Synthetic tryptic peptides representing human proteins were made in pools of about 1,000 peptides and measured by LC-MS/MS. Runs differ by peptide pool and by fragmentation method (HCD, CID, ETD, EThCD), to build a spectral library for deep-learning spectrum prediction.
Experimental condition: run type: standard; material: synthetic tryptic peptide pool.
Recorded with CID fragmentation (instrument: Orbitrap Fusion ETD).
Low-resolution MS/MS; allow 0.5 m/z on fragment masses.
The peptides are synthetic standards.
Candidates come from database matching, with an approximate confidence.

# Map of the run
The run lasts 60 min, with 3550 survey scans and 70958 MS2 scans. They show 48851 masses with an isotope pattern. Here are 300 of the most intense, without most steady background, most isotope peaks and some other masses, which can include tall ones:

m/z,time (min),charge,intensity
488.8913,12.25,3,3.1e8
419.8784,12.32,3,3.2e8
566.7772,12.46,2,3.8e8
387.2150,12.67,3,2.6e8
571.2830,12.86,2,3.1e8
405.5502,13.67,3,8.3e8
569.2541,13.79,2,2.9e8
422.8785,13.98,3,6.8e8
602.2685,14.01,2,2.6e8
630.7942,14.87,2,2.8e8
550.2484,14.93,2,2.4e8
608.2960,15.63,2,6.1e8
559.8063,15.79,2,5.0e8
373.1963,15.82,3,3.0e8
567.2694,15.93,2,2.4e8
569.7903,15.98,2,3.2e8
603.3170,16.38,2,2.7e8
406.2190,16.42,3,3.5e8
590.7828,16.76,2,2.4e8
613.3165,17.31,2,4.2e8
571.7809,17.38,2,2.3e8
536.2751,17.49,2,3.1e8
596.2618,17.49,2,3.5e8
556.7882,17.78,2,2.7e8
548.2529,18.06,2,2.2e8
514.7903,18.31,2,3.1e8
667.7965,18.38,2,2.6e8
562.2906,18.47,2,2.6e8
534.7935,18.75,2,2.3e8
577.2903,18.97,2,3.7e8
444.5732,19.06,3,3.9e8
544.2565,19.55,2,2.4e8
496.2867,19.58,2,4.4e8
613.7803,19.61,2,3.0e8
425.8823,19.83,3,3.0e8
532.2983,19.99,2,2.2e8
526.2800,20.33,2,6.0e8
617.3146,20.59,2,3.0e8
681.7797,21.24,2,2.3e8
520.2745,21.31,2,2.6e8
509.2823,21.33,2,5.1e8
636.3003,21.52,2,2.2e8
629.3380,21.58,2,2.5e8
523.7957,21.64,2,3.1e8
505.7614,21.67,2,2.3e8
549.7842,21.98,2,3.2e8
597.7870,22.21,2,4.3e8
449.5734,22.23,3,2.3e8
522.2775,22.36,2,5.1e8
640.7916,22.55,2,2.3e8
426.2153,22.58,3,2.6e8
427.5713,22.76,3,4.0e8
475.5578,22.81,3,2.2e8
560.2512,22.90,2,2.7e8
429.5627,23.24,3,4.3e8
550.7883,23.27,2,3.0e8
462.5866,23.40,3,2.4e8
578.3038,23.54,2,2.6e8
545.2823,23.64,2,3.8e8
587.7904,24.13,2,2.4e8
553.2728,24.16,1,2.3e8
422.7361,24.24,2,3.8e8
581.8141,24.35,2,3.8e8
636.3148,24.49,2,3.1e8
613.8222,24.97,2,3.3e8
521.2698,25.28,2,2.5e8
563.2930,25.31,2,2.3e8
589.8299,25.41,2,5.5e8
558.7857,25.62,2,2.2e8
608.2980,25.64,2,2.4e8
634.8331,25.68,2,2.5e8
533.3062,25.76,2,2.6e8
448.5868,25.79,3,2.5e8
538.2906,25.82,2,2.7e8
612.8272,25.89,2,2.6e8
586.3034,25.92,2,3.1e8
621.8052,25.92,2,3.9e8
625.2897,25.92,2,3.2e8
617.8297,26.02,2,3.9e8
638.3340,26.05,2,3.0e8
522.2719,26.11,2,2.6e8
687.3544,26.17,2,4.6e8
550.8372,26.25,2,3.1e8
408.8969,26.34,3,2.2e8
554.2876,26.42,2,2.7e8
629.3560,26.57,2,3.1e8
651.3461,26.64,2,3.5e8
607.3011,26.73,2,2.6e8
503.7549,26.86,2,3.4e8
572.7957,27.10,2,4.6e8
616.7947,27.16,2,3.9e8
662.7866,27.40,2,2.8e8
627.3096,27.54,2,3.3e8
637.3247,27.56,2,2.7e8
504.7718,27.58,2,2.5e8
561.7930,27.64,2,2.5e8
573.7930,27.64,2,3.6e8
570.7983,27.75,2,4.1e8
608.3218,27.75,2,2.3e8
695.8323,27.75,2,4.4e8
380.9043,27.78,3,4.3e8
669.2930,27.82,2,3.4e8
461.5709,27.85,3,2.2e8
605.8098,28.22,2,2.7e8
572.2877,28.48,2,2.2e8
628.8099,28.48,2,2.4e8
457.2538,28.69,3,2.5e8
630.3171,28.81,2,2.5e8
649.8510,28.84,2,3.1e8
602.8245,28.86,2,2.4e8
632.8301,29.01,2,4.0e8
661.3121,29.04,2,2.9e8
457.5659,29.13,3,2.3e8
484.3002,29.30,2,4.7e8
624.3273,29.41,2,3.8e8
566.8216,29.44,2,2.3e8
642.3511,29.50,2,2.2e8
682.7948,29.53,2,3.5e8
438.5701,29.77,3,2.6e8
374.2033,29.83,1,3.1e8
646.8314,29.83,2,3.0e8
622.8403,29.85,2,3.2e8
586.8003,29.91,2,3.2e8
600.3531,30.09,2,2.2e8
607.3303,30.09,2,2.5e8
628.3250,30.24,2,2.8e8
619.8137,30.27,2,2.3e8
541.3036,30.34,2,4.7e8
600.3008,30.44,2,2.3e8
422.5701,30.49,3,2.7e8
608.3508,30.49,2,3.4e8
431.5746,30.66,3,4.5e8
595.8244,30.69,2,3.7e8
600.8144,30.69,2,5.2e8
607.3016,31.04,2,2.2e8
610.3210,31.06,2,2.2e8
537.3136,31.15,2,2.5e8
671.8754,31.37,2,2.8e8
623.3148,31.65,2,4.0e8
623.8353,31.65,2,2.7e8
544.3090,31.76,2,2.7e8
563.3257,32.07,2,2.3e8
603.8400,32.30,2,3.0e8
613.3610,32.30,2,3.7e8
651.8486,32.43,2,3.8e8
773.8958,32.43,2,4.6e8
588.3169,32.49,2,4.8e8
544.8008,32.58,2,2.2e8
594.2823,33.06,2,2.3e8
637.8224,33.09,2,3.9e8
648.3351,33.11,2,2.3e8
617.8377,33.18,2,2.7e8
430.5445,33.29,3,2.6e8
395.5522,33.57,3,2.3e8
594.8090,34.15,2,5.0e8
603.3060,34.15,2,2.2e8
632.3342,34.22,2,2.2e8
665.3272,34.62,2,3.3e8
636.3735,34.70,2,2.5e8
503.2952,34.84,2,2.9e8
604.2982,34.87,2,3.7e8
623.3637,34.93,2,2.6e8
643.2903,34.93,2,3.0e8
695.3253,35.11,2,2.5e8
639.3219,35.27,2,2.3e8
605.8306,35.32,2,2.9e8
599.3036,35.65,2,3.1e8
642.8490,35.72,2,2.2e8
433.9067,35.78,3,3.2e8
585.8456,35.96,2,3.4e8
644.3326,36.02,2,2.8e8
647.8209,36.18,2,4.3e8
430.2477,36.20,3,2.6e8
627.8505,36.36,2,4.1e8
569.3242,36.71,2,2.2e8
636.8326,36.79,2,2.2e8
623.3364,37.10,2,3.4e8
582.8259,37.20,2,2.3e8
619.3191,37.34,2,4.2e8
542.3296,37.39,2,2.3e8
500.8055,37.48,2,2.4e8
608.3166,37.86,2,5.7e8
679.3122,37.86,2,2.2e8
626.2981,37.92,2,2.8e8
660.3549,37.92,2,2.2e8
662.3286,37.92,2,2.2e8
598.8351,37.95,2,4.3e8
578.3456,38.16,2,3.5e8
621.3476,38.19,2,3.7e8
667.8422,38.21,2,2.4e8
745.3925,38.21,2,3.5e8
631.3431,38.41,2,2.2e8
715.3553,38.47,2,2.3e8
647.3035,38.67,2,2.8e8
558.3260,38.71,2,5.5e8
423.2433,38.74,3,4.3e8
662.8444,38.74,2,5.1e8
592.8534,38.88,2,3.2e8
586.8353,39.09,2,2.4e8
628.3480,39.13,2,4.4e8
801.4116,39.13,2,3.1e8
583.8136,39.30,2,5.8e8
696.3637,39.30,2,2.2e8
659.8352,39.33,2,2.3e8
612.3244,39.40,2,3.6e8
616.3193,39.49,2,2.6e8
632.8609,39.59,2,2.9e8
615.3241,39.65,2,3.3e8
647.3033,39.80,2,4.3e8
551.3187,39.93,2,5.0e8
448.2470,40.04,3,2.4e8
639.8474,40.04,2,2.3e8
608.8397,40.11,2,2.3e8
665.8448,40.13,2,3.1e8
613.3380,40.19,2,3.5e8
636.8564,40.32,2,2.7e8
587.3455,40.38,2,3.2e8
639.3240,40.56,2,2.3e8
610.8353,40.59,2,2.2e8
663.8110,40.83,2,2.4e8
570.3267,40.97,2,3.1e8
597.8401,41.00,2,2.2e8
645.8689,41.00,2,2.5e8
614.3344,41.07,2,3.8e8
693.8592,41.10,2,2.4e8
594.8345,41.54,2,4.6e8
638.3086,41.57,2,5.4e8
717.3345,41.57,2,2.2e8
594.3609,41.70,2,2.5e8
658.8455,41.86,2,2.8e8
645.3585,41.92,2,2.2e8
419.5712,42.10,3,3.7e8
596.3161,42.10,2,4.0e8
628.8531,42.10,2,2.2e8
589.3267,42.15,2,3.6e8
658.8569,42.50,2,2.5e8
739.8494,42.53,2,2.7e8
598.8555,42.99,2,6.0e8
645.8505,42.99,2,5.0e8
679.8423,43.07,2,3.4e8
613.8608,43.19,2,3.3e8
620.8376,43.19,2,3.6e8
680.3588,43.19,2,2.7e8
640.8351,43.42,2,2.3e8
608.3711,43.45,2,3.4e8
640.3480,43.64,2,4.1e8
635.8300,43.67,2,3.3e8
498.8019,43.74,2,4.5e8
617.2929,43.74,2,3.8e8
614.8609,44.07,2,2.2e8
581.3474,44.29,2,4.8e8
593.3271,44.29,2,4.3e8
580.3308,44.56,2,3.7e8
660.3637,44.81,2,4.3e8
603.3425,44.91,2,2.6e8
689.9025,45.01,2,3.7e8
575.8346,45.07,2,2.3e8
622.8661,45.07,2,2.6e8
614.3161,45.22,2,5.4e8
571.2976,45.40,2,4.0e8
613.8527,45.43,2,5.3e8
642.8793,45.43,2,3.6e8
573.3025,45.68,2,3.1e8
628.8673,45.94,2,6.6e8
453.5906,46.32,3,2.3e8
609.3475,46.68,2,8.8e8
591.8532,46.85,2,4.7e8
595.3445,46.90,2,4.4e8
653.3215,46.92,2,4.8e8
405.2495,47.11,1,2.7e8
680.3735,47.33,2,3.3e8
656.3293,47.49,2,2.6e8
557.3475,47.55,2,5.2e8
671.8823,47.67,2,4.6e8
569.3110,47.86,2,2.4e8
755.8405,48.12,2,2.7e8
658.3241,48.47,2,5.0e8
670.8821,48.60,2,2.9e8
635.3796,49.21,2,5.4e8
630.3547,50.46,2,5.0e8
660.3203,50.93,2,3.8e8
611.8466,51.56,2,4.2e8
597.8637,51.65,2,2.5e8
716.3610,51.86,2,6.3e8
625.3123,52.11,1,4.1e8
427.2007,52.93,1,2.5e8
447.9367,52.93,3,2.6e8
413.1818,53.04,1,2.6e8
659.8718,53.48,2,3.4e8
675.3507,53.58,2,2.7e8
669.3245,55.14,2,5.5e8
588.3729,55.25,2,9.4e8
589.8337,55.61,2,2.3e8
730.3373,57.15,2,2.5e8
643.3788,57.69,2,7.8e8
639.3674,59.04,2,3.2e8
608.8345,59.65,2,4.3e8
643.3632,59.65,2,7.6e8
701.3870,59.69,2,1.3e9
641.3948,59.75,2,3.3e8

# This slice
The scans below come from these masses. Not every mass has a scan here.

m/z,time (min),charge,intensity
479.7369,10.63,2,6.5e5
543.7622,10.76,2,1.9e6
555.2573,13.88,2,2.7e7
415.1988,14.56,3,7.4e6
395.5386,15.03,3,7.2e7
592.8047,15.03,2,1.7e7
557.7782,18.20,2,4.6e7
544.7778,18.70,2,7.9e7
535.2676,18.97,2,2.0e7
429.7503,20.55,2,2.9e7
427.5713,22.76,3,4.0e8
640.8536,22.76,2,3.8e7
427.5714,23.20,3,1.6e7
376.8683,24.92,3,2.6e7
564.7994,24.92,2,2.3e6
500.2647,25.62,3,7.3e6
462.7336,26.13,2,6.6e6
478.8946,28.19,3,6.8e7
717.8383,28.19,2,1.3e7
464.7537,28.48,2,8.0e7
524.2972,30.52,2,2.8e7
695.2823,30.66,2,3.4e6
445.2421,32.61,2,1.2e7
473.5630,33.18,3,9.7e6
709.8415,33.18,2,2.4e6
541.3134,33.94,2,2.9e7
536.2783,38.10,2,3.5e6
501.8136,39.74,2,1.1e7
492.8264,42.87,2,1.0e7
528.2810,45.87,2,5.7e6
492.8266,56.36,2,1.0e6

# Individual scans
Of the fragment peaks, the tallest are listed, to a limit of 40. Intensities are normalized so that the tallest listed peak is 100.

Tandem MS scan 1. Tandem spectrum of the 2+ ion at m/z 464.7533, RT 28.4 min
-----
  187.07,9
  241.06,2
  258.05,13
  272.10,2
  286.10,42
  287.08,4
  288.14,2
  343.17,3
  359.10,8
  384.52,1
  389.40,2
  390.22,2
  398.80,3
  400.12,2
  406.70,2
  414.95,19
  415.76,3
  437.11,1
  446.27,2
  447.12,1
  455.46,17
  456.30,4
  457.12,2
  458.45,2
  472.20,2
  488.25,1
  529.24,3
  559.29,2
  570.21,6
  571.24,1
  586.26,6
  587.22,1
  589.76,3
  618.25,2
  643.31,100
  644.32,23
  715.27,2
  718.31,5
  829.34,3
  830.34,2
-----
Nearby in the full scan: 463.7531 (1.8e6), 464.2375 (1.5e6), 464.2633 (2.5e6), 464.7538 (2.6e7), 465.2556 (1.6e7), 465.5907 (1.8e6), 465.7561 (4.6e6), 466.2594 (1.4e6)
Likeliest peptide: VWGGGLSPR
Confidence: 0.99
Annotated peaks: 258.05 a2, 272.10 y2, 286.10 b2, 343.17 b3, 359.10 y3, 400.12 b4, 414.95 y8++, 455.46 p-H2O++, 472.20 y4, 529.24 y5, 570.21 b6, 571.24 b6 M+1, 586.26 y6, 587.22 y6 M+1, 643.31 y7, 644.32 y7 M+1, 829.34 y8, 830.34 y8 M+1

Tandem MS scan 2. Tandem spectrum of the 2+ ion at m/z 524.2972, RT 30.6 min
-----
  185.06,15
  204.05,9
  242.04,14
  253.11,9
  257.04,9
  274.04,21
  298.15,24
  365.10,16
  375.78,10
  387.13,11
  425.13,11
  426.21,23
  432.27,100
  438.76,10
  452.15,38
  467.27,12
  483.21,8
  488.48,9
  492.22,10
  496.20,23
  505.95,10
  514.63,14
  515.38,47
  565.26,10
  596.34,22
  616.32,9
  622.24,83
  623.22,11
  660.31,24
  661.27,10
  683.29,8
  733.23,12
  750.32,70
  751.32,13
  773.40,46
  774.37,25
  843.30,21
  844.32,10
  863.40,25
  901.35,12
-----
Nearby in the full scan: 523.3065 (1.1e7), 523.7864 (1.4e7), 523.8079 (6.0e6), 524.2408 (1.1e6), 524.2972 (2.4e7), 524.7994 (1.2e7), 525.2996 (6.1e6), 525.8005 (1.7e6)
Likeliest peptide: ALIQGLSM(+15.99)AK
Confidence: 0.99
Annotated peaks: 185.06 b2, 298.15 b3, 365.10 y3, 375.78 y7++, 426.21 b4, 432.27 y8++, 452.15 y4, 483.21 b5, 515.38 p-H2O++, 565.26 y5, 596.34 b6, 622.24 y6, 623.22 y6 M+1, 683.29 b7, 750.32 y7, 751.32 y7 M+1, 863.40 y8, 901.35 b9

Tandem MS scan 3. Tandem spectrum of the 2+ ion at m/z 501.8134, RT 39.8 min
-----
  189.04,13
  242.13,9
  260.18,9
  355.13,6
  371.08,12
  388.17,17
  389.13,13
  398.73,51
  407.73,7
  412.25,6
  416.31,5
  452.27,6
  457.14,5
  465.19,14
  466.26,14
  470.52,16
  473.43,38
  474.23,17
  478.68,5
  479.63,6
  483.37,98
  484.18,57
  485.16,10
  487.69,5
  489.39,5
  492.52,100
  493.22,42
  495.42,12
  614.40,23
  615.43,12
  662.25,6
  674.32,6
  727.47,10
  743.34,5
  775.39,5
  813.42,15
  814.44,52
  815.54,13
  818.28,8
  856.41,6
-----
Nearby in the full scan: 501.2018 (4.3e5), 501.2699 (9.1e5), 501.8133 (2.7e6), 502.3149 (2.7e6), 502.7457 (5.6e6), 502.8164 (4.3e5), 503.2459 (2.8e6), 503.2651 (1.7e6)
Likeliest peptide: TSSLLIQLK
Confidence: 0.99
Annotated peaks: 189.04 b2, 242.13 y2-H2O, 260.18 y2, 371.08 b4-H2O, 388.17 y3, 398.73 y7-H2O++, 407.73 y7++, 492.52 p-H2O++, 614.40 y5, 727.47 y6, 743.34 b7, 814.44 y7, 815.54 y7 M+1, 856.41 b8

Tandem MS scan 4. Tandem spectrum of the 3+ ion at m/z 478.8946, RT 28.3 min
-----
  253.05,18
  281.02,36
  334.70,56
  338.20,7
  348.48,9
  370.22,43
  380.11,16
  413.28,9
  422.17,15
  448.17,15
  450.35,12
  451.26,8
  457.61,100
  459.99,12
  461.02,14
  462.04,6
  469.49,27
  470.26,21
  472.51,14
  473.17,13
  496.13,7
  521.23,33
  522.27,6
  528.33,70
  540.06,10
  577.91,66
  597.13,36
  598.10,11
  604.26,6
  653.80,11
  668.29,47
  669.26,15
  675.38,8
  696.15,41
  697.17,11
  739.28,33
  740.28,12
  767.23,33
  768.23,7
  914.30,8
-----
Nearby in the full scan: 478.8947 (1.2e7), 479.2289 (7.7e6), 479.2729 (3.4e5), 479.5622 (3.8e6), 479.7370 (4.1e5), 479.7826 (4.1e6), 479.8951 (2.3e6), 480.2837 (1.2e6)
Likeliest peptide: C(+39.99)HVC(+57.02)GVAFVM(+15.99)KK
Confidence: 0.75
Annotated peaks: 253.05 a2, 281.02 b2, 334.70 y5++, 348.48 b6++, 370.22 y6++, 380.11 b3, 422.17 y3, 448.17 y8++, 457.61 b8++, 473.17 p-H2O+++, 521.23 y4, 522.27 y4 M+1, 528.33 y9++, 540.06 b4, 577.91 y10++, 597.13 b5, 598.10 b5 M+1, 668.29 y5, 669.26 y5 M+1, 696.15 b6, 697.17 b6 M+1, 739.28 y6, 740.28 y6 M+1, 767.23 b7, 768.23 b7 M+1, 914.30 b8

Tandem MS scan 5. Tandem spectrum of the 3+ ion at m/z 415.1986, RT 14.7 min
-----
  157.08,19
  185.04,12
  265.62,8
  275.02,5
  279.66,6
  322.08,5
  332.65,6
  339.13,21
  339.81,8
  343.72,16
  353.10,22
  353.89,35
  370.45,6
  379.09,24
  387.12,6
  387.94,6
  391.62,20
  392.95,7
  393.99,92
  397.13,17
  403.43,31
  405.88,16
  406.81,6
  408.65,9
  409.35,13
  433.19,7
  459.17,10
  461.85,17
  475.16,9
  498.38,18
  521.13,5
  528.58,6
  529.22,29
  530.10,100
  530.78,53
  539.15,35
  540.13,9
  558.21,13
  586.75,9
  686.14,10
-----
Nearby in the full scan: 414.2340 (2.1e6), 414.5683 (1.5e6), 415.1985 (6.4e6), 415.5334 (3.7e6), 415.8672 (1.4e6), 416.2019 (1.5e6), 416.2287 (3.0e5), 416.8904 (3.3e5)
Likeliest peptide: ALHHVFC(+57.02)GM(+15.99)R
Confidence: 0.99
Annotated peaks: 157.08 a2 or y1-H2O, 185.04 b2, 279.66 b5++, 343.72 y5++, 353.10 b6++, 353.89 y8+++, 379.09 y3, 391.62 y9+++, 392.95 y6++, 409.35 p-H2O+++, 433.19 b7++, 459.17 b4, 461.85 y7++ or b8++, 530.10 y8++, 539.15 y4, 540.13 y4 M+1, 558.21 b5, 586.75 y9++, 686.14 y5

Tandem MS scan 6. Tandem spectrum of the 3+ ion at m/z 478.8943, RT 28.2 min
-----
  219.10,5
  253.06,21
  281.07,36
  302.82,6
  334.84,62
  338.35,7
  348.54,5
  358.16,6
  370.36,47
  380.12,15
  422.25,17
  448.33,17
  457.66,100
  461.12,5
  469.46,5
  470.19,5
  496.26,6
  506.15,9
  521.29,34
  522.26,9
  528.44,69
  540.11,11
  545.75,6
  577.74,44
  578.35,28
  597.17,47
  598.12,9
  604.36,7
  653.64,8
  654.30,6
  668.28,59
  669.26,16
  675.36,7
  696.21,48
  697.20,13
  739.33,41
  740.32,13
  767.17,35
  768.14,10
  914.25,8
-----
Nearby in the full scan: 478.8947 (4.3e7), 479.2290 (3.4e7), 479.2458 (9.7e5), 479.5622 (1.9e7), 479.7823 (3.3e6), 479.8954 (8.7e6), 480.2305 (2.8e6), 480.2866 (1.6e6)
Likeliest peptide: C(+39.99)HVC(+57.02)GVAFVM(+15.99)KK
Confidence: 0.75
Annotated peaks: 253.06 a2, 281.07 b2, 334.84 y5++, 348.54 b6++, 370.36 y6++, 380.12 b3, 422.25 y3, 448.33 y8++, 457.66 b8++, 521.29 y4, 522.26 y4 M+1, 528.44 y9++, 540.11 b4, 577.74 y10++, 597.17 b5, 598.12 b5 M+1, 668.28 y5, 669.26 y5 M+1, 696.21 b6, 697.20 b6 M+1, 739.33 y6, 740.32 y6 M+1, 767.17 b7, 768.14 b7 M+1, 914.25 b8

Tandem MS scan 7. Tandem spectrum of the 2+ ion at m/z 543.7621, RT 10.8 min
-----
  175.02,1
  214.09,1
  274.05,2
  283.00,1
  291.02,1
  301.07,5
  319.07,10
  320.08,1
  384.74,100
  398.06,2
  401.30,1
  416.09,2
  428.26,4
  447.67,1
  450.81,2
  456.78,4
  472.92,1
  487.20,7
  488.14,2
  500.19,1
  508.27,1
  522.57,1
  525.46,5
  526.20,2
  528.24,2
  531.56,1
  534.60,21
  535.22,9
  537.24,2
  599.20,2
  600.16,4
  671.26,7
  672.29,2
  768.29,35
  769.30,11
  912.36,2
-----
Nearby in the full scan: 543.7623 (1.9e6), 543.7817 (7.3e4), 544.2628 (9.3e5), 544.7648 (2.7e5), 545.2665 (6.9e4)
Likeliest peptide: SSGSPPSPQSR
Confidence: 0.99
Annotated peaks: 301.07 b4-H2O, 319.07 b4, 384.74 y7++, 416.09 b5, 428.26 y8++, 456.78 y9++, 487.20 y4, 488.14 y4 M+1, 534.60 p-H2O++, 600.16 b7, 671.26 y6, 672.29 y6 M+1, 768.29 y7, 769.30 y7 M+1

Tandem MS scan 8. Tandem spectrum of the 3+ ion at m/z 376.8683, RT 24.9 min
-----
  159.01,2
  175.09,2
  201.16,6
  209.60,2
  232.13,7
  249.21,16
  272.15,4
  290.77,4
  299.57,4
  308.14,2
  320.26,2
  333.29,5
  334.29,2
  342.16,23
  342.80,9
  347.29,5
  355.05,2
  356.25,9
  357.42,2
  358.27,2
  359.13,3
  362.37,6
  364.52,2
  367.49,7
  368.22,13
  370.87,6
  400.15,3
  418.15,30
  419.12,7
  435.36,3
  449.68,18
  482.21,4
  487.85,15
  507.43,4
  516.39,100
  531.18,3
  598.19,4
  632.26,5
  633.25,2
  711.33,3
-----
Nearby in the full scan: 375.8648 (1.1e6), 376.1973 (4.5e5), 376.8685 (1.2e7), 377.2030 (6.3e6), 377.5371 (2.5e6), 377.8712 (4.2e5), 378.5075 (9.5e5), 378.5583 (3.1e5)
Likeliest peptide: PGARDTLWGR
Confidence: 0.99
Annotated peaks: 159.01 W immonium, 175.09 y1, 232.13 y2, 249.21 b5++, 299.57 b6++, 356.25 b7++, 400.15 y3-H2O, 418.15 y3, 419.12 y3 M+1, 449.68 b8++, 487.85 y8++, 516.39 y9++, 531.18 y4, 598.19 b6, 632.26 y5, 633.25 y5 M+1, 711.33 b7

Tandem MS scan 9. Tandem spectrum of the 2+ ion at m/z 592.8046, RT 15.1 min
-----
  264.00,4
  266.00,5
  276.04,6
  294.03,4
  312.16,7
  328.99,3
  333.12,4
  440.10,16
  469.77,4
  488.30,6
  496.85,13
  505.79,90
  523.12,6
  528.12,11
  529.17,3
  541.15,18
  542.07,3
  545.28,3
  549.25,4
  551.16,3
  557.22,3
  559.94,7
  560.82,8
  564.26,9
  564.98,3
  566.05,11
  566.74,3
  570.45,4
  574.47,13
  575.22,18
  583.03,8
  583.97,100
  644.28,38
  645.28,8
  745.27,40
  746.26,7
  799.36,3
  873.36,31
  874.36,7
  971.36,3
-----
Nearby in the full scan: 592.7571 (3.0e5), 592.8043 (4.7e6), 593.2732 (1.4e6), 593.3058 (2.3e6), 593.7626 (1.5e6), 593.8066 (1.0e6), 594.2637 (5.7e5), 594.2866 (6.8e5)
Likeliest peptide: SSHQTPTLSAR
Confidence: 0.99
Annotated peaks: 294.03 b3-H2O, 312.16 b3, 333.12 y3, 440.10 b4, 496.85 y9-H2O++ or b10-H2O++, 505.79 y9++ or b10++, 523.12 b5-H2O, 541.15 b5, 542.07 b5 M+1, 549.25 y10++, 583.97 p-H2O++, 644.28 y6, 645.28 y6 M+1, 745.27 y7, 746.26 y7 M+1, 873.36 y8, 874.36 y8 M+1

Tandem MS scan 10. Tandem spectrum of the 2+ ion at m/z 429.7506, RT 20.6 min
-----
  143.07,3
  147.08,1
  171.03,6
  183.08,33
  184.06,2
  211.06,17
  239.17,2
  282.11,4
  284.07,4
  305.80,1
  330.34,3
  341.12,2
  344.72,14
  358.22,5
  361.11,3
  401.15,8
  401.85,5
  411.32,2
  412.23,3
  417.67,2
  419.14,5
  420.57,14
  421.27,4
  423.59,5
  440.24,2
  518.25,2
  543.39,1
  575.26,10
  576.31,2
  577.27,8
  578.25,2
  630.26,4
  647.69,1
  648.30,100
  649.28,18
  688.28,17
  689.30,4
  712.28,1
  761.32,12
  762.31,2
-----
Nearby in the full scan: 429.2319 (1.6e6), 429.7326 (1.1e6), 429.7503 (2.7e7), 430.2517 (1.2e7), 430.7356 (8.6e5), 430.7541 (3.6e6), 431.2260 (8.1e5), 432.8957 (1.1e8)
Likeliest peptide: PIASETLK
Confidence: 0.98
Annotated peaks: 147.08 y1, 183.08 a2, 211.06 b2, 282.11 b3, 341.12 a4, 361.11 y3, 420.57 p-H2O++, 577.27 y5, 578.25 y5 M+1, 630.26 y6-H2O, 648.30 y6, 649.28 y6 M+1, 712.28 b7, 761.32 y7, 762.31 y7 M+1

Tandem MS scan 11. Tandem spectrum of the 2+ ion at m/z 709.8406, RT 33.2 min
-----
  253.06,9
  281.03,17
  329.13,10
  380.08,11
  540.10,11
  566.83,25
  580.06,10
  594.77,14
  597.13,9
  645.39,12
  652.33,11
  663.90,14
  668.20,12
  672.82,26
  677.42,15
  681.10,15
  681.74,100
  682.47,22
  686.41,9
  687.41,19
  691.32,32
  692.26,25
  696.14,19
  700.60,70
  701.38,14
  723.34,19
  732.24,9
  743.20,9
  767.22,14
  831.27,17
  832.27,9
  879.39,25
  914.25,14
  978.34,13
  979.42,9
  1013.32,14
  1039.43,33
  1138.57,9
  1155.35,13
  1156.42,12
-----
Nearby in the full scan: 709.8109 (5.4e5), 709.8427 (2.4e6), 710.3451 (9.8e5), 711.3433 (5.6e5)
Likeliest peptide: C(+39.99)HVC(+57.02)GVAFVMKK
Confidence: 0.75
Annotated peaks: 253.06 a2, 281.03 b2, 380.08 b3, 540.10 b4, 597.13 b5, 652.33 y5, 668.20 a6, 696.14 b6, 700.60 p-H2O++, 723.34 y6, 767.22 b7, 879.39 y8, 914.25 b8, 1013.32 b9, 1039.43 y9, 1138.57 y10

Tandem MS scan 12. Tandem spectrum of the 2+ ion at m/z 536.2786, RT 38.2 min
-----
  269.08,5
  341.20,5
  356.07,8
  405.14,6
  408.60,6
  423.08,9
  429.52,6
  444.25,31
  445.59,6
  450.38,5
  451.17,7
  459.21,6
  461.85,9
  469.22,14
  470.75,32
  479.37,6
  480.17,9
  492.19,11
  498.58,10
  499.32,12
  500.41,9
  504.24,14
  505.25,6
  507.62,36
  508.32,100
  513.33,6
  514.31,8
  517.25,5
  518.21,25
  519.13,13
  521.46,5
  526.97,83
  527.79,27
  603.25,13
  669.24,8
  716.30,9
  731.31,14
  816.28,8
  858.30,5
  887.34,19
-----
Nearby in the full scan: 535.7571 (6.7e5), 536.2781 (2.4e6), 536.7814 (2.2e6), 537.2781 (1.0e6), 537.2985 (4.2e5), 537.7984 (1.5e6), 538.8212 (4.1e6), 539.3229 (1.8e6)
Likeliest peptide: ALAM(+15.99)EALSHL
Confidence: 0.99
Annotated peaks: 269.08 y2, 356.07 y3, 408.60 y7++, 444.25 y8++, 451.17 y4-H2O, 469.22 y4, 470.75 b9++, 526.97 p-H2O++, 603.25 b6, 669.24 y6, 716.30 b7, 816.28 y7, 887.34 y8

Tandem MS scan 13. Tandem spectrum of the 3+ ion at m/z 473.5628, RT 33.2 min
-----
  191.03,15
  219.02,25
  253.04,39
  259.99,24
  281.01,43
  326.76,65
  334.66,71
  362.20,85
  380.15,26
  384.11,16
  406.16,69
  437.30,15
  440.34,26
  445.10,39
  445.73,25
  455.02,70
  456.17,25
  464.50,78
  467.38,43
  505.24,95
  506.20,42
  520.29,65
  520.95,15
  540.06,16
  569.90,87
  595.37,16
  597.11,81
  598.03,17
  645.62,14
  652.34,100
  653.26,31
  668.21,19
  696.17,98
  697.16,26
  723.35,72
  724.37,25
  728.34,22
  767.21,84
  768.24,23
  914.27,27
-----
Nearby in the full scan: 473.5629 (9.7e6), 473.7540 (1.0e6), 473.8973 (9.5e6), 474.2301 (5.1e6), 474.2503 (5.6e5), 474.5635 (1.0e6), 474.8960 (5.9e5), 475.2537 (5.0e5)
Likeliest peptide: C(+39.99)HVC(+57.02)GVAFVMKK
Confidence: 0.75
Annotated peaks: 191.03 b3++, 253.04 a2, 281.01 b2, 326.76 y5++, 362.20 y6++, 380.15 b3, 384.11 b7++, 406.16 y3, 440.34 y8++, 505.24 y4, 506.20 y4 M+1, 520.29 y9++, 540.06 b4, 569.90 y10++, 597.11 b5, 598.03 b5 M+1, 652.34 y5, 653.26 y5 M+1, 696.17 b6, 697.16 b6 M+1, 723.35 y6, 724.37 y6 M+1, 767.21 b7, 768.24 b7 M+1, 914.27 b8

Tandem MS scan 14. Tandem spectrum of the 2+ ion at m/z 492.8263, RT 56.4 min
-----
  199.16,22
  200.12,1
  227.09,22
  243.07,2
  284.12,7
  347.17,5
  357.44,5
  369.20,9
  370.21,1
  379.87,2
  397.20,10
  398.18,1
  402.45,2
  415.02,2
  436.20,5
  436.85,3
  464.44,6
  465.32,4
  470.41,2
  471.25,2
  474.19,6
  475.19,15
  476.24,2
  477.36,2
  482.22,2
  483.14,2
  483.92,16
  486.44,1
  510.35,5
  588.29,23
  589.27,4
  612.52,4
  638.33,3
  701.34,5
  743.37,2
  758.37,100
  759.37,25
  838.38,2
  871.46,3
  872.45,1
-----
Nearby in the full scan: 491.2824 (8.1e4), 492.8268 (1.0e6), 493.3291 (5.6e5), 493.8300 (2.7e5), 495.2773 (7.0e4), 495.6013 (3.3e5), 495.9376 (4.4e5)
Likeliest peptide: ILGLIQSIK
Confidence: 0.99
Annotated peaks: 199.16 a2, 227.09 b2, 284.12 b3, 347.17 y3, 369.20 a4, 397.20 b4, 398.18 b4 M+1, 436.20 y8++, 475.19 y4, 476.24 y4 M+1, 482.22 a5, 483.92 p-H2O++, 510.35 b5, 588.29 y5, 589.27 y5 M+1, 638.33 b6, 701.34 y6, 758.37 y7, 759.37 y7 M+1, 838.38 b8, 871.46 y8, 872.45 y8 M+1

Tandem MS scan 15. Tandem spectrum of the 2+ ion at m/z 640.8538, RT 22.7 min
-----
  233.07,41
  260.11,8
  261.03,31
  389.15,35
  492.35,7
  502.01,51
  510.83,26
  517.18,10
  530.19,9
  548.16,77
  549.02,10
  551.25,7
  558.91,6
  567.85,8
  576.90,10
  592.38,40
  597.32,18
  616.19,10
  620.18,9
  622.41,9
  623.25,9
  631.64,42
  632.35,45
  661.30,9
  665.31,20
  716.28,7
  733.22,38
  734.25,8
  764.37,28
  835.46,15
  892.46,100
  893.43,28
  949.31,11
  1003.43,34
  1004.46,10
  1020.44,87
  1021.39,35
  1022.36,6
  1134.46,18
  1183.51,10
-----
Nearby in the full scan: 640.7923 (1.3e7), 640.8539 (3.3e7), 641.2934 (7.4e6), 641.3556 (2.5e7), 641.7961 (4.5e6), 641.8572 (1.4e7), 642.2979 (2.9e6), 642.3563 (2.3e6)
Likeliest peptide: PYQGAVNYKLK
Confidence: 0.99
Annotated peaks: 233.07 a2, 260.11 y2, 261.03 b2, 389.15 b3, 510.83 y9++, 517.18 b5, 551.25 y4, 558.91 b10-H2O++, 567.85 b10++, 592.38 y10++, 616.19 b6, 631.64 p-H2O++, 665.31 y5, 764.37 y6, 835.46 y7, 892.46 y8, 893.43 y8 M+1, 1003.43 b9-H2O or y9-NH3, 1020.44 y9, 1134.46 b10, 1183.51 y10

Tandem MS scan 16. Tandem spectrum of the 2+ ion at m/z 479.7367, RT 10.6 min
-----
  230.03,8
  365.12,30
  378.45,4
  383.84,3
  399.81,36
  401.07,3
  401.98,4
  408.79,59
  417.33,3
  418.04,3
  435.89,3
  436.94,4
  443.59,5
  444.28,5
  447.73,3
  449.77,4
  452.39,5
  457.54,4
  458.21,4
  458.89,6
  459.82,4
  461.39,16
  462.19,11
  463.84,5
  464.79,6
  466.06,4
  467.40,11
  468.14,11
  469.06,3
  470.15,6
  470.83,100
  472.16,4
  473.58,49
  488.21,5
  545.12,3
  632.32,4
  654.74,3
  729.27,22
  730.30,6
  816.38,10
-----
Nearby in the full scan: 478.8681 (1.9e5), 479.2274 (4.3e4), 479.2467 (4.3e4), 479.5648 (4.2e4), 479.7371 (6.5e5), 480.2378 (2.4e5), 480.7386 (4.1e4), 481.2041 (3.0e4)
Likeliest peptide: unassigned

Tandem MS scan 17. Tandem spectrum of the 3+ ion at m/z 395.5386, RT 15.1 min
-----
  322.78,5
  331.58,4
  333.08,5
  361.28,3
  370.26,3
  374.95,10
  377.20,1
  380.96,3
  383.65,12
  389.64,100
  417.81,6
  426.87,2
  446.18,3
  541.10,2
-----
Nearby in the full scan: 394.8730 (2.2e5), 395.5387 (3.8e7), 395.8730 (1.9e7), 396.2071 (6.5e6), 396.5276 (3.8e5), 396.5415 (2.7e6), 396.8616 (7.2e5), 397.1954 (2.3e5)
Likeliest peptide: SSHQTPTLSAR
Confidence: 0.90
Annotated peaks: 322.78 y6++, 333.08 y3, 370.26 b7++, 389.64 p-H2O+++, 446.18 y4, 541.10 b5

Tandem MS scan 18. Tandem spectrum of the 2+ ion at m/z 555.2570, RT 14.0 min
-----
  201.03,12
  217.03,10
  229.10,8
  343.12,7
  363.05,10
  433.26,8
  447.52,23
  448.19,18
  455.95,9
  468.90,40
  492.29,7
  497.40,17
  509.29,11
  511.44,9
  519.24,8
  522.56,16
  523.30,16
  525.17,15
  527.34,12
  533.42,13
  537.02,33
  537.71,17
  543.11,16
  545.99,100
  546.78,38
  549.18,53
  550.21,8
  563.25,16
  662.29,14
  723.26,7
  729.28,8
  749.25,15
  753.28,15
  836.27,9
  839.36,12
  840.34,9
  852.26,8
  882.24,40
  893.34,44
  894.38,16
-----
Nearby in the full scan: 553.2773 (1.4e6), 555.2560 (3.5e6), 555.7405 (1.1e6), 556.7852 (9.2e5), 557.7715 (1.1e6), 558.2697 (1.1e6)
Likeliest peptide: SEGSSIGESTR
Confidence: 0.99
Annotated peaks: 217.03 b2, 343.12 b4-H2O, 363.05 y3, 448.19 b5, 492.29 y4, 543.11 b6-H2O, 545.99 p-H2O++, 549.18 y5, 550.21 y5 M+1, 662.29 y6, 729.28 b8-H2O, 749.25 y7, 836.27 y8, 893.34 y9, 894.38 y9 M+1

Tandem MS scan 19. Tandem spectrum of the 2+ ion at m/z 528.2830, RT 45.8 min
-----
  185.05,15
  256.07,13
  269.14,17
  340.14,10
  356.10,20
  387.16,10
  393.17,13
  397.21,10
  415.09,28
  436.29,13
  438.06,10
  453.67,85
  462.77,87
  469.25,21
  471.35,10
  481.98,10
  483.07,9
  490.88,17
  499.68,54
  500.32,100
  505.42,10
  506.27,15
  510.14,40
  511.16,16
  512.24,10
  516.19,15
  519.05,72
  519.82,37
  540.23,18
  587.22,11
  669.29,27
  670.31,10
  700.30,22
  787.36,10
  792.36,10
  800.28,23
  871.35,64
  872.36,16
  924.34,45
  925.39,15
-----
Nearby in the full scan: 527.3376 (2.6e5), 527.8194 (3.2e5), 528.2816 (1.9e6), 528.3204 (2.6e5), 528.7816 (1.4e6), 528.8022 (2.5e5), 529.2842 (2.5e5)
Compared with scan 12, the neutral mass is about 15.99 Da lighter. Shared peaks include that scan's y2, y3, y4 and y6. Moved by the same mass, divided by the ion's charge: that scan's b6 to 587.22, b7 to 700.30, b9++ to 462.77, y7 to 800.28, y8 to 871.35.
Likeliest peptide: ALAMEALSHL
Confidence: 0.99
Annotated peaks: 185.05 b2, 256.07 b3, 269.14 y2, 356.10 y3, 387.16 b4, 436.29 y8++, 462.77 b9++, 469.25 y4, 516.19 b5, 519.05 p-H2O++, 540.23 y5, 587.22 b6, 669.29 y6, 670.31 y6 M+1, 700.30 b7, 787.36 b8, 800.28 y7, 871.35 y8, 872.36 y8 M+1, 924.34 b9, 925.39 b9 M+1

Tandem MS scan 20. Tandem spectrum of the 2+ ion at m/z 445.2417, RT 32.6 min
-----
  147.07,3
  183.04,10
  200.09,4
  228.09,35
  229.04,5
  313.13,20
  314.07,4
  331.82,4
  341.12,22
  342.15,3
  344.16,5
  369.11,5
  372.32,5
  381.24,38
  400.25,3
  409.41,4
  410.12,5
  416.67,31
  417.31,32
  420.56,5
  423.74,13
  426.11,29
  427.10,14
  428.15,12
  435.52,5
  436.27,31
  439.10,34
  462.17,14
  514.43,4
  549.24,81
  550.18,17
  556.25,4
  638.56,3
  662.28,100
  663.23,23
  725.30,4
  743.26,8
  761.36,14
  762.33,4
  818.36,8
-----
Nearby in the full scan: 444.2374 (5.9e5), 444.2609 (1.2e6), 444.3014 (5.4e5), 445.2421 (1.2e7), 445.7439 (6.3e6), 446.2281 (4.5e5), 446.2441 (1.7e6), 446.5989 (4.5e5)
Likeliest peptide: AGVLSWEK
Confidence: 0.99
Annotated peaks: 147.07 y1, 200.09 a3, 228.09 b3, 313.13 a4, 331.82 y5++, 341.12 b4, 381.24 y6++, 400.25 a5, 436.27 p-H2O++, 462.17 y3, 549.24 y4, 550.18 y4 M+1, 662.28 y5, 663.23 y5 M+1, 725.30 b7-H2O, 743.26 b7, 761.36 y6, 762.33 y6 M+1, 818.36 y7

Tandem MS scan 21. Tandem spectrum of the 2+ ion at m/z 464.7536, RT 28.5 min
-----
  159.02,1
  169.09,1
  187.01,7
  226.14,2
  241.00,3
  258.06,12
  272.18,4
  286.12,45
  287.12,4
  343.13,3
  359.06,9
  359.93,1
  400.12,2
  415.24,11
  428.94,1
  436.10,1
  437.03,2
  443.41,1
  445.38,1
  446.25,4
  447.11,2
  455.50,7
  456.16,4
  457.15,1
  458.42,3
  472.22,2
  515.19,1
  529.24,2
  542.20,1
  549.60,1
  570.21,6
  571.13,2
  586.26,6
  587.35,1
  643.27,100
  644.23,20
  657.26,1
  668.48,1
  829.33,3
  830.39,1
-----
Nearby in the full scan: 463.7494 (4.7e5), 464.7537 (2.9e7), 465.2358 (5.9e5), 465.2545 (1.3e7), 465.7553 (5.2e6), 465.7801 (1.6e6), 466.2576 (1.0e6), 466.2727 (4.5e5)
The same precursor as scan 1 and at about the same time. The peaks in common include scan 1's y2, y3, y4, y5, y6, y7, y8 and y8++.
Likeliest peptide: VWGGGLSPR
Confidence: 0.99
Annotated peaks: 258.06 a2, 272.18 y2, 286.12 b2, 343.13 b3, 359.06 y3, 359.93 y3 M+1, 400.12 b4, 415.24 y8++, 472.22 y4, 529.24 y5, 570.21 b6, 571.13 b6 M+1, 586.26 y6, 587.35 y6 M+1, 643.27 y7, 644.23 y7 M+1, 657.26 b7, 829.33 y8, 830.39 y8 M+1

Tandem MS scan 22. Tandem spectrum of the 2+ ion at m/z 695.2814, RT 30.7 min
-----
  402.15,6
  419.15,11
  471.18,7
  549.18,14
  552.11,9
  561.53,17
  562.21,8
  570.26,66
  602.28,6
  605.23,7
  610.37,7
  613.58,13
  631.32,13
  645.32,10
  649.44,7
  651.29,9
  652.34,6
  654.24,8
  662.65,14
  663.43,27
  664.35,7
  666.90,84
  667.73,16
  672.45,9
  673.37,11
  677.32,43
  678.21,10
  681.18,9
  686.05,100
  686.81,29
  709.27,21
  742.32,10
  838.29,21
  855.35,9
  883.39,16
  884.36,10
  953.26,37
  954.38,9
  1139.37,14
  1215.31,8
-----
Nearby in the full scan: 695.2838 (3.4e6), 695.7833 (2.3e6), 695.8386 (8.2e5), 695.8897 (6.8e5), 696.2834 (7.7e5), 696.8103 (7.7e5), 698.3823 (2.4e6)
Likeliest peptide: YSWDEC(+57.02)M(+15.99)NLR
Confidence: 0.99
Annotated peaks: 402.15 y3, 419.15 b3-H2O, 549.18 y4, 552.11 b4, 570.26 y8++, 613.58 y9++, 681.18 b5, 686.05 p-H2O++, 709.27 y5, 838.29 y6, 953.26 y7, 954.38 y7 M+1, 1139.37 y8, 1215.31 b9

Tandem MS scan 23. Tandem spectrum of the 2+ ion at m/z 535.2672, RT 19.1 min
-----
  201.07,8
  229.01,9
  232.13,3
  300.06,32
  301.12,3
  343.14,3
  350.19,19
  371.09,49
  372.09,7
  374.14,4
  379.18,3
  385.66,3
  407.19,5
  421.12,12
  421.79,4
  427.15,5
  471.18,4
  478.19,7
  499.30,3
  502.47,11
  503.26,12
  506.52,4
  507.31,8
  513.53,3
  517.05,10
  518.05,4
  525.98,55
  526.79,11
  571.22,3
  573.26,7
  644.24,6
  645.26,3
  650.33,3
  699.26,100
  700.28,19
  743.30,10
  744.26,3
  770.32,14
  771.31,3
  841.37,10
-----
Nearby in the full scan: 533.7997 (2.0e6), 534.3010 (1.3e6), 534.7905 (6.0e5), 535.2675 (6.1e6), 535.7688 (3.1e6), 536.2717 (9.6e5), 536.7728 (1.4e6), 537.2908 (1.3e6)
Likeliest peptide: DLAAPPQSDR
Confidence: 0.75
Annotated peaks: 201.07 a2, 229.01 b2, 300.06 b3, 343.14 a4, 350.19 y6++, 371.09 b4, 372.09 b4 M+1, 385.66 y7++, 421.12 y8++, 525.98 p-H2O++, 699.26 y6, 700.28 y6 M+1, 770.32 y7, 771.31 y7 M+1, 841.37 y8

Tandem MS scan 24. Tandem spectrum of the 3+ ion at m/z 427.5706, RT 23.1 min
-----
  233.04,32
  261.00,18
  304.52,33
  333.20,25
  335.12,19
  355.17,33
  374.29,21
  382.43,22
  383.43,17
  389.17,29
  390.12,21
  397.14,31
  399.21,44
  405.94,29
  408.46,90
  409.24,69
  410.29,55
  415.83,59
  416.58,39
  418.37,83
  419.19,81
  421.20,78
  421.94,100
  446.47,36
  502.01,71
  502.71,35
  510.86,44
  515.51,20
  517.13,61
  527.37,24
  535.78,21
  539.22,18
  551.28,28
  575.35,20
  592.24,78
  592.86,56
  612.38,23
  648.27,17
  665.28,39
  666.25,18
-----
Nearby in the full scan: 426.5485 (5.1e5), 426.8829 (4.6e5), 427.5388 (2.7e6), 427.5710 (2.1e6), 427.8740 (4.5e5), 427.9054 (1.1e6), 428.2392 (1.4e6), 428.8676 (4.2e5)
The same neutral mass as scan 15, at another charge and at about the same time. The peaks in common include that scan's b2, b3, b5, y4, y5, y9++ and y10++.
Likeliest peptide: PYQGAVNYKLK
Confidence: 0.99
Annotated peaks: 233.04 a2, 261.00 b2, 333.20 y5++, 389.17 b3, 418.37 y7++, 510.86 y9++, 517.13 b5, 551.28 y4, 592.24 y10++, 665.28 y5, 666.25 y5 M+1

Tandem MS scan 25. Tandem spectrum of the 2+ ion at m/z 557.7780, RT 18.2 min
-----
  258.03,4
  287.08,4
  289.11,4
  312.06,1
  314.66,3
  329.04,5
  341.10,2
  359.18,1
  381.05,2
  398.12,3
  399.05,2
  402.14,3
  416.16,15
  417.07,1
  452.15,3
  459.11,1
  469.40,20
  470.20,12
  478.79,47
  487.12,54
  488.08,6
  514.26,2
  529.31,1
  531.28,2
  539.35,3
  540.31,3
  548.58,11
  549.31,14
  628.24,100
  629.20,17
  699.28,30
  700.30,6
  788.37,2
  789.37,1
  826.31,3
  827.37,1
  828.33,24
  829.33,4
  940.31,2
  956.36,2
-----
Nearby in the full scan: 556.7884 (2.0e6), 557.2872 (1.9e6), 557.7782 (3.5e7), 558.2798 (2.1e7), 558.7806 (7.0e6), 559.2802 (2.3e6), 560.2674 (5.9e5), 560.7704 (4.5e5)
Likeliest peptide: SAQEAPELNR
Confidence: 0.99
Annotated peaks: 287.08 b3, 289.11 y2, 314.66 y5++, 341.10 y6-H2O++, 398.12 b4-H2O, 402.14 y3, 416.16 b4, 417.07 b4 M+1, 478.79 y8++, 487.12 b5, 488.08 b5 M+1, 548.58 p-H2O++, 628.24 y5, 629.20 y5 M+1, 699.28 y6, 700.30 y6 M+1, 826.31 b8, 827.37 b8 M+1, 828.33 y7, 829.33 y7 M+1, 940.31 b9

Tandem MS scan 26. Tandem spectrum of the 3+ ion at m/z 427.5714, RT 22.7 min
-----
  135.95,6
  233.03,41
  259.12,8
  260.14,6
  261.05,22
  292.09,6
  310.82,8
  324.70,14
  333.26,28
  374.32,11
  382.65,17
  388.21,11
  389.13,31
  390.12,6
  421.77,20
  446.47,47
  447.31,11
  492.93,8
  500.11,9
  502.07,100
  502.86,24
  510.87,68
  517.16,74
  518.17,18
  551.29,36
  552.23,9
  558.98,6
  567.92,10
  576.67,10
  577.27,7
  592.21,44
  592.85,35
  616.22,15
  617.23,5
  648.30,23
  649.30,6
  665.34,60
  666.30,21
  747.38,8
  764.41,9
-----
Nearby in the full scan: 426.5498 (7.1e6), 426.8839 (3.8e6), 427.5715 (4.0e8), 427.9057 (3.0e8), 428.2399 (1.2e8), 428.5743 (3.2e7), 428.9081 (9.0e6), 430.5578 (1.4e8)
The same neutral mass as scan 15, at another charge and at about the same time. Recurring here: scan 15's b5, b6, b10++, y4, y5, y6, y9++ and y10++.
Likeliest peptide: PYQGAVNYKLK
Confidence: 0.99
Annotated peaks: 135.95 Y immonium, 233.03 a2, 259.12 b5++, 261.05 b2, 333.26 y5++, 382.65 y6++, 388.21 y3, 389.13 b3, 390.12 b3 M+1, 421.77 p-H2O+++, 500.11 b5-NH3, 510.87 y9++, 517.16 b5, 518.17 b5 M+1, 551.29 y4, 552.23 y4 M+1, 558.98 b10-H2O++, 567.92 b10++, 592.21 y10++, 616.22 b6, 617.23 b6 M+1, 648.30 y5-NH3, 649.30 y5-NH3 M+1, 665.34 y5, 666.30 y5 M+1, 747.38 y6-NH3, 764.41 y6

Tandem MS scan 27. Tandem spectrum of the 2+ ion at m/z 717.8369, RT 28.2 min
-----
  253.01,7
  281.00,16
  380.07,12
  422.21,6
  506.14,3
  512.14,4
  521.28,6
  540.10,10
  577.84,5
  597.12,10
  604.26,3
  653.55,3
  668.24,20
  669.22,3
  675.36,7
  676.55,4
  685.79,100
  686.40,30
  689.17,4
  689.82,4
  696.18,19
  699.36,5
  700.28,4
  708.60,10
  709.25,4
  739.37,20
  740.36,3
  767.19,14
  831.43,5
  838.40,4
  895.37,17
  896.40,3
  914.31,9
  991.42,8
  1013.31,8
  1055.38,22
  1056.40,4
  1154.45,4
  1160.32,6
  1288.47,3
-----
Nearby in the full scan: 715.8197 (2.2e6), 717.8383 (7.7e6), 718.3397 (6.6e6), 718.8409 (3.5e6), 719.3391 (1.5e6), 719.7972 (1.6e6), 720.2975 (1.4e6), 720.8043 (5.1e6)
Likeliest peptide: C(+39.99)HVC(+57.02)GVAFVM(+15.99)KK
Confidence: 0.75
Annotated peaks: 253.01 a2, 281.00 b2, 380.07 b3, 422.21 y3, 512.14 a4, 521.28 y4, 540.10 b4, 577.84 y10++, 597.12 b5, 668.24 y5, 669.22 y5 M+1, 696.18 b6, 708.60 p-H2O++, 739.37 y6, 740.36 y6 M+1, 767.19 b7, 838.40 y7, 895.37 y8, 914.31 b8, 1013.31 b9, 1055.38 y9, 1056.40 y9 M+1, 1154.45 y10, 1160.32 b10, 1288.47 b11

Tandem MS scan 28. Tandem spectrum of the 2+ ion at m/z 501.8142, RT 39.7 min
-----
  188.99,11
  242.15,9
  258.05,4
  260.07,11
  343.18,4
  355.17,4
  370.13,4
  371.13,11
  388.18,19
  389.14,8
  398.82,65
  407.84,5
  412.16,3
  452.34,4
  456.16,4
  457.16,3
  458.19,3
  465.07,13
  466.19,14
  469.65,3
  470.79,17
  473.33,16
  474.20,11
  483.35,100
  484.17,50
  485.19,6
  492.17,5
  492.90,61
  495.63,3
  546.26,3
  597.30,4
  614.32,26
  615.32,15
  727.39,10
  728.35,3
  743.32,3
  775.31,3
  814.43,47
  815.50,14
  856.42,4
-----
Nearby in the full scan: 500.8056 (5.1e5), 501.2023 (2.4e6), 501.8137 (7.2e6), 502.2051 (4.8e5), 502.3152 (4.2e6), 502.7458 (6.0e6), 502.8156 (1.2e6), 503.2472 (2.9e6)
Same precursor as scan 3 and at about the same time. Recurring here: that scan's b7, b8, y2, y3, y5, y6, y7 and y7++.
Likeliest peptide: TSSLLIQLK
Confidence: 0.99
Annotated peaks: 188.99 b2, 242.15 y2-H2O, 258.05 b3-H2O, 260.07 y2, 370.13 y3-H2O, 371.13 b4-H2O or y3-NH3, 388.18 y3, 389.14 b4, 398.82 y7-H2O++, 407.84 y7++, 492.90 p-H2O++, 614.32 y5, 615.32 b6, 727.39 y6, 728.35 y6 M+1, 743.32 b7, 814.43 y7, 815.50 y7 M+1, 856.42 b8

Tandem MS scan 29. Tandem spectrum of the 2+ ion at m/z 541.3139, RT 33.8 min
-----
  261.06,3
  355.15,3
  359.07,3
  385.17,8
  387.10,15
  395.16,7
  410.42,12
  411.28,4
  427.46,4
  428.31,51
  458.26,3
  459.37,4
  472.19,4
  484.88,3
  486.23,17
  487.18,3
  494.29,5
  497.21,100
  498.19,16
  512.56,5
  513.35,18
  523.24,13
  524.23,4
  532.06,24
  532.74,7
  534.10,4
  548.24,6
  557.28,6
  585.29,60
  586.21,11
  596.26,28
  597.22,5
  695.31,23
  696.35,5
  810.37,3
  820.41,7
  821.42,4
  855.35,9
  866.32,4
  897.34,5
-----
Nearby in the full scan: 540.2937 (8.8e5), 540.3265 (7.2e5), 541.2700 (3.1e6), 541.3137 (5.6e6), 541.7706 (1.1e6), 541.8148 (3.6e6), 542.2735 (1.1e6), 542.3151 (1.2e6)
Likeliest peptide: no reliable match

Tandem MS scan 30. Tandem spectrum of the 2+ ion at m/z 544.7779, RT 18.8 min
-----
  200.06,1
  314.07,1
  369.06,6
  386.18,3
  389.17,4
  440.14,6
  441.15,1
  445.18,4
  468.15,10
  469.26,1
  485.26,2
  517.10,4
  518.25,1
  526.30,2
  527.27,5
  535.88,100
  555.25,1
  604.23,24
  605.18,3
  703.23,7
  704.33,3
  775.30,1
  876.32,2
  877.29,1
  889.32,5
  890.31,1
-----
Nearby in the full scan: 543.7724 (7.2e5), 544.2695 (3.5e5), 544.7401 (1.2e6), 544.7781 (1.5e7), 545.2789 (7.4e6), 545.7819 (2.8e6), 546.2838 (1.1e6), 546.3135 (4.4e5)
Likeliest peptide: QAWVSQGGGAK
Confidence: 0.99
Annotated peaks: 369.06 b3-NH3, 386.18 b3, 389.17 y5, 445.18 y9++, 468.15 b4-NH3, 469.26 b4-NH3 M+1, 517.10 y6, 518.25 y6 M+1, 535.88 p-H2O++, 604.23 y7, 605.18 y7 M+1, 703.23 y8, 704.33 y8 M+1, 889.32 y9, 890.31 y9 M+1

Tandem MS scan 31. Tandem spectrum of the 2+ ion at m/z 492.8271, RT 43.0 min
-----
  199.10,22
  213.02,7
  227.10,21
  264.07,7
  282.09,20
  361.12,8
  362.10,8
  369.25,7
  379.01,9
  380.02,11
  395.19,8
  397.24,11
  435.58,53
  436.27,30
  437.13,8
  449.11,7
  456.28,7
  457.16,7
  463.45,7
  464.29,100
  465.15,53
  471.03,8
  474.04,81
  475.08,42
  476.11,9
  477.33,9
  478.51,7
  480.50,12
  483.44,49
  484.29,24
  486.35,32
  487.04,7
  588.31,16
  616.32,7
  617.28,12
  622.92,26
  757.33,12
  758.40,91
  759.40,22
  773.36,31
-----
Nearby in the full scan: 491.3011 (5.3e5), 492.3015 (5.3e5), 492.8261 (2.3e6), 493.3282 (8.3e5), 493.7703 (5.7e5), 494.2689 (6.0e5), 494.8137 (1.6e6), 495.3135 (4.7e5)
Same precursor as scan 14, but 13 min earlier. Recurring here: scan 14's b2, b4, y5, y7 and y8++.
Likeliest peptide: ILGLIQSIK
Confidence: 0.95
Annotated peaks: 199.10 a2, 227.10 b2, 369.25 a4, 397.24 b4, 436.27 y8++, 483.44 p-H2O++, 588.31 y5, 758.40 y7, 759.40 y7 M+1

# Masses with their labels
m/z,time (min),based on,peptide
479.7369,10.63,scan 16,unknown
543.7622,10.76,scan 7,SSGSPPSPQSR
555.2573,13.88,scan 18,SEGSSIGESTR
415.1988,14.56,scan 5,ALHHVFC(+57.02)GM(+15.99)R
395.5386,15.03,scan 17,SSHQTPTLSAR
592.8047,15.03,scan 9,SSHQTPTLSAR
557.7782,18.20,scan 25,SAQEAPELNR
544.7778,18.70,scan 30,QAWVSQGGGAK
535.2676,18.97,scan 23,DLAAPPQSDR (uncertain)
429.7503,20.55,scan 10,PIASETLK
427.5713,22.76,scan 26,PYQGAVNYKLK
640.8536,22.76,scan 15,PYQGAVNYKLK
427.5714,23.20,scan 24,PYQGAVNYKLK
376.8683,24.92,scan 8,PGARDTLWGR
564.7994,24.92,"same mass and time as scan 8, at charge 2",PGARDTLWGR
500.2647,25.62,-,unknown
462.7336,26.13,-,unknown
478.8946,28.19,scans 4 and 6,C(+39.99)HVC(+57.02)GVAFVM(+15.99)KK (uncertain)
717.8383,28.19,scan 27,C(+39.99)HVC(+57.02)GVAFVM(+15.99)KK (uncertain)
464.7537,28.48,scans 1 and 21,VWGGGLSPR
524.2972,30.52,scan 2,ALIQGLSM(+15.99)AK
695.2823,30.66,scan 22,YSWDEC(+57.02)M(+15.99)NLR
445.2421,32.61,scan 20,AGVLSWEK
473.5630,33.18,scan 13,C(+39.99)HVC(+57.02)GVAFVMKK (uncertain)
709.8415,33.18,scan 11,C(+39.99)HVC(+57.02)GVAFVMKK (uncertain)
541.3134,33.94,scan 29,unknown
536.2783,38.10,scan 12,ALAM(+15.99)EALSHL
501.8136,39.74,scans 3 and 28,TSSLLIQLK
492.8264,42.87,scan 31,ILGLIQSIK
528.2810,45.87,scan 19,ALAMEALSHL
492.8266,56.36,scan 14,ILGLIQSIK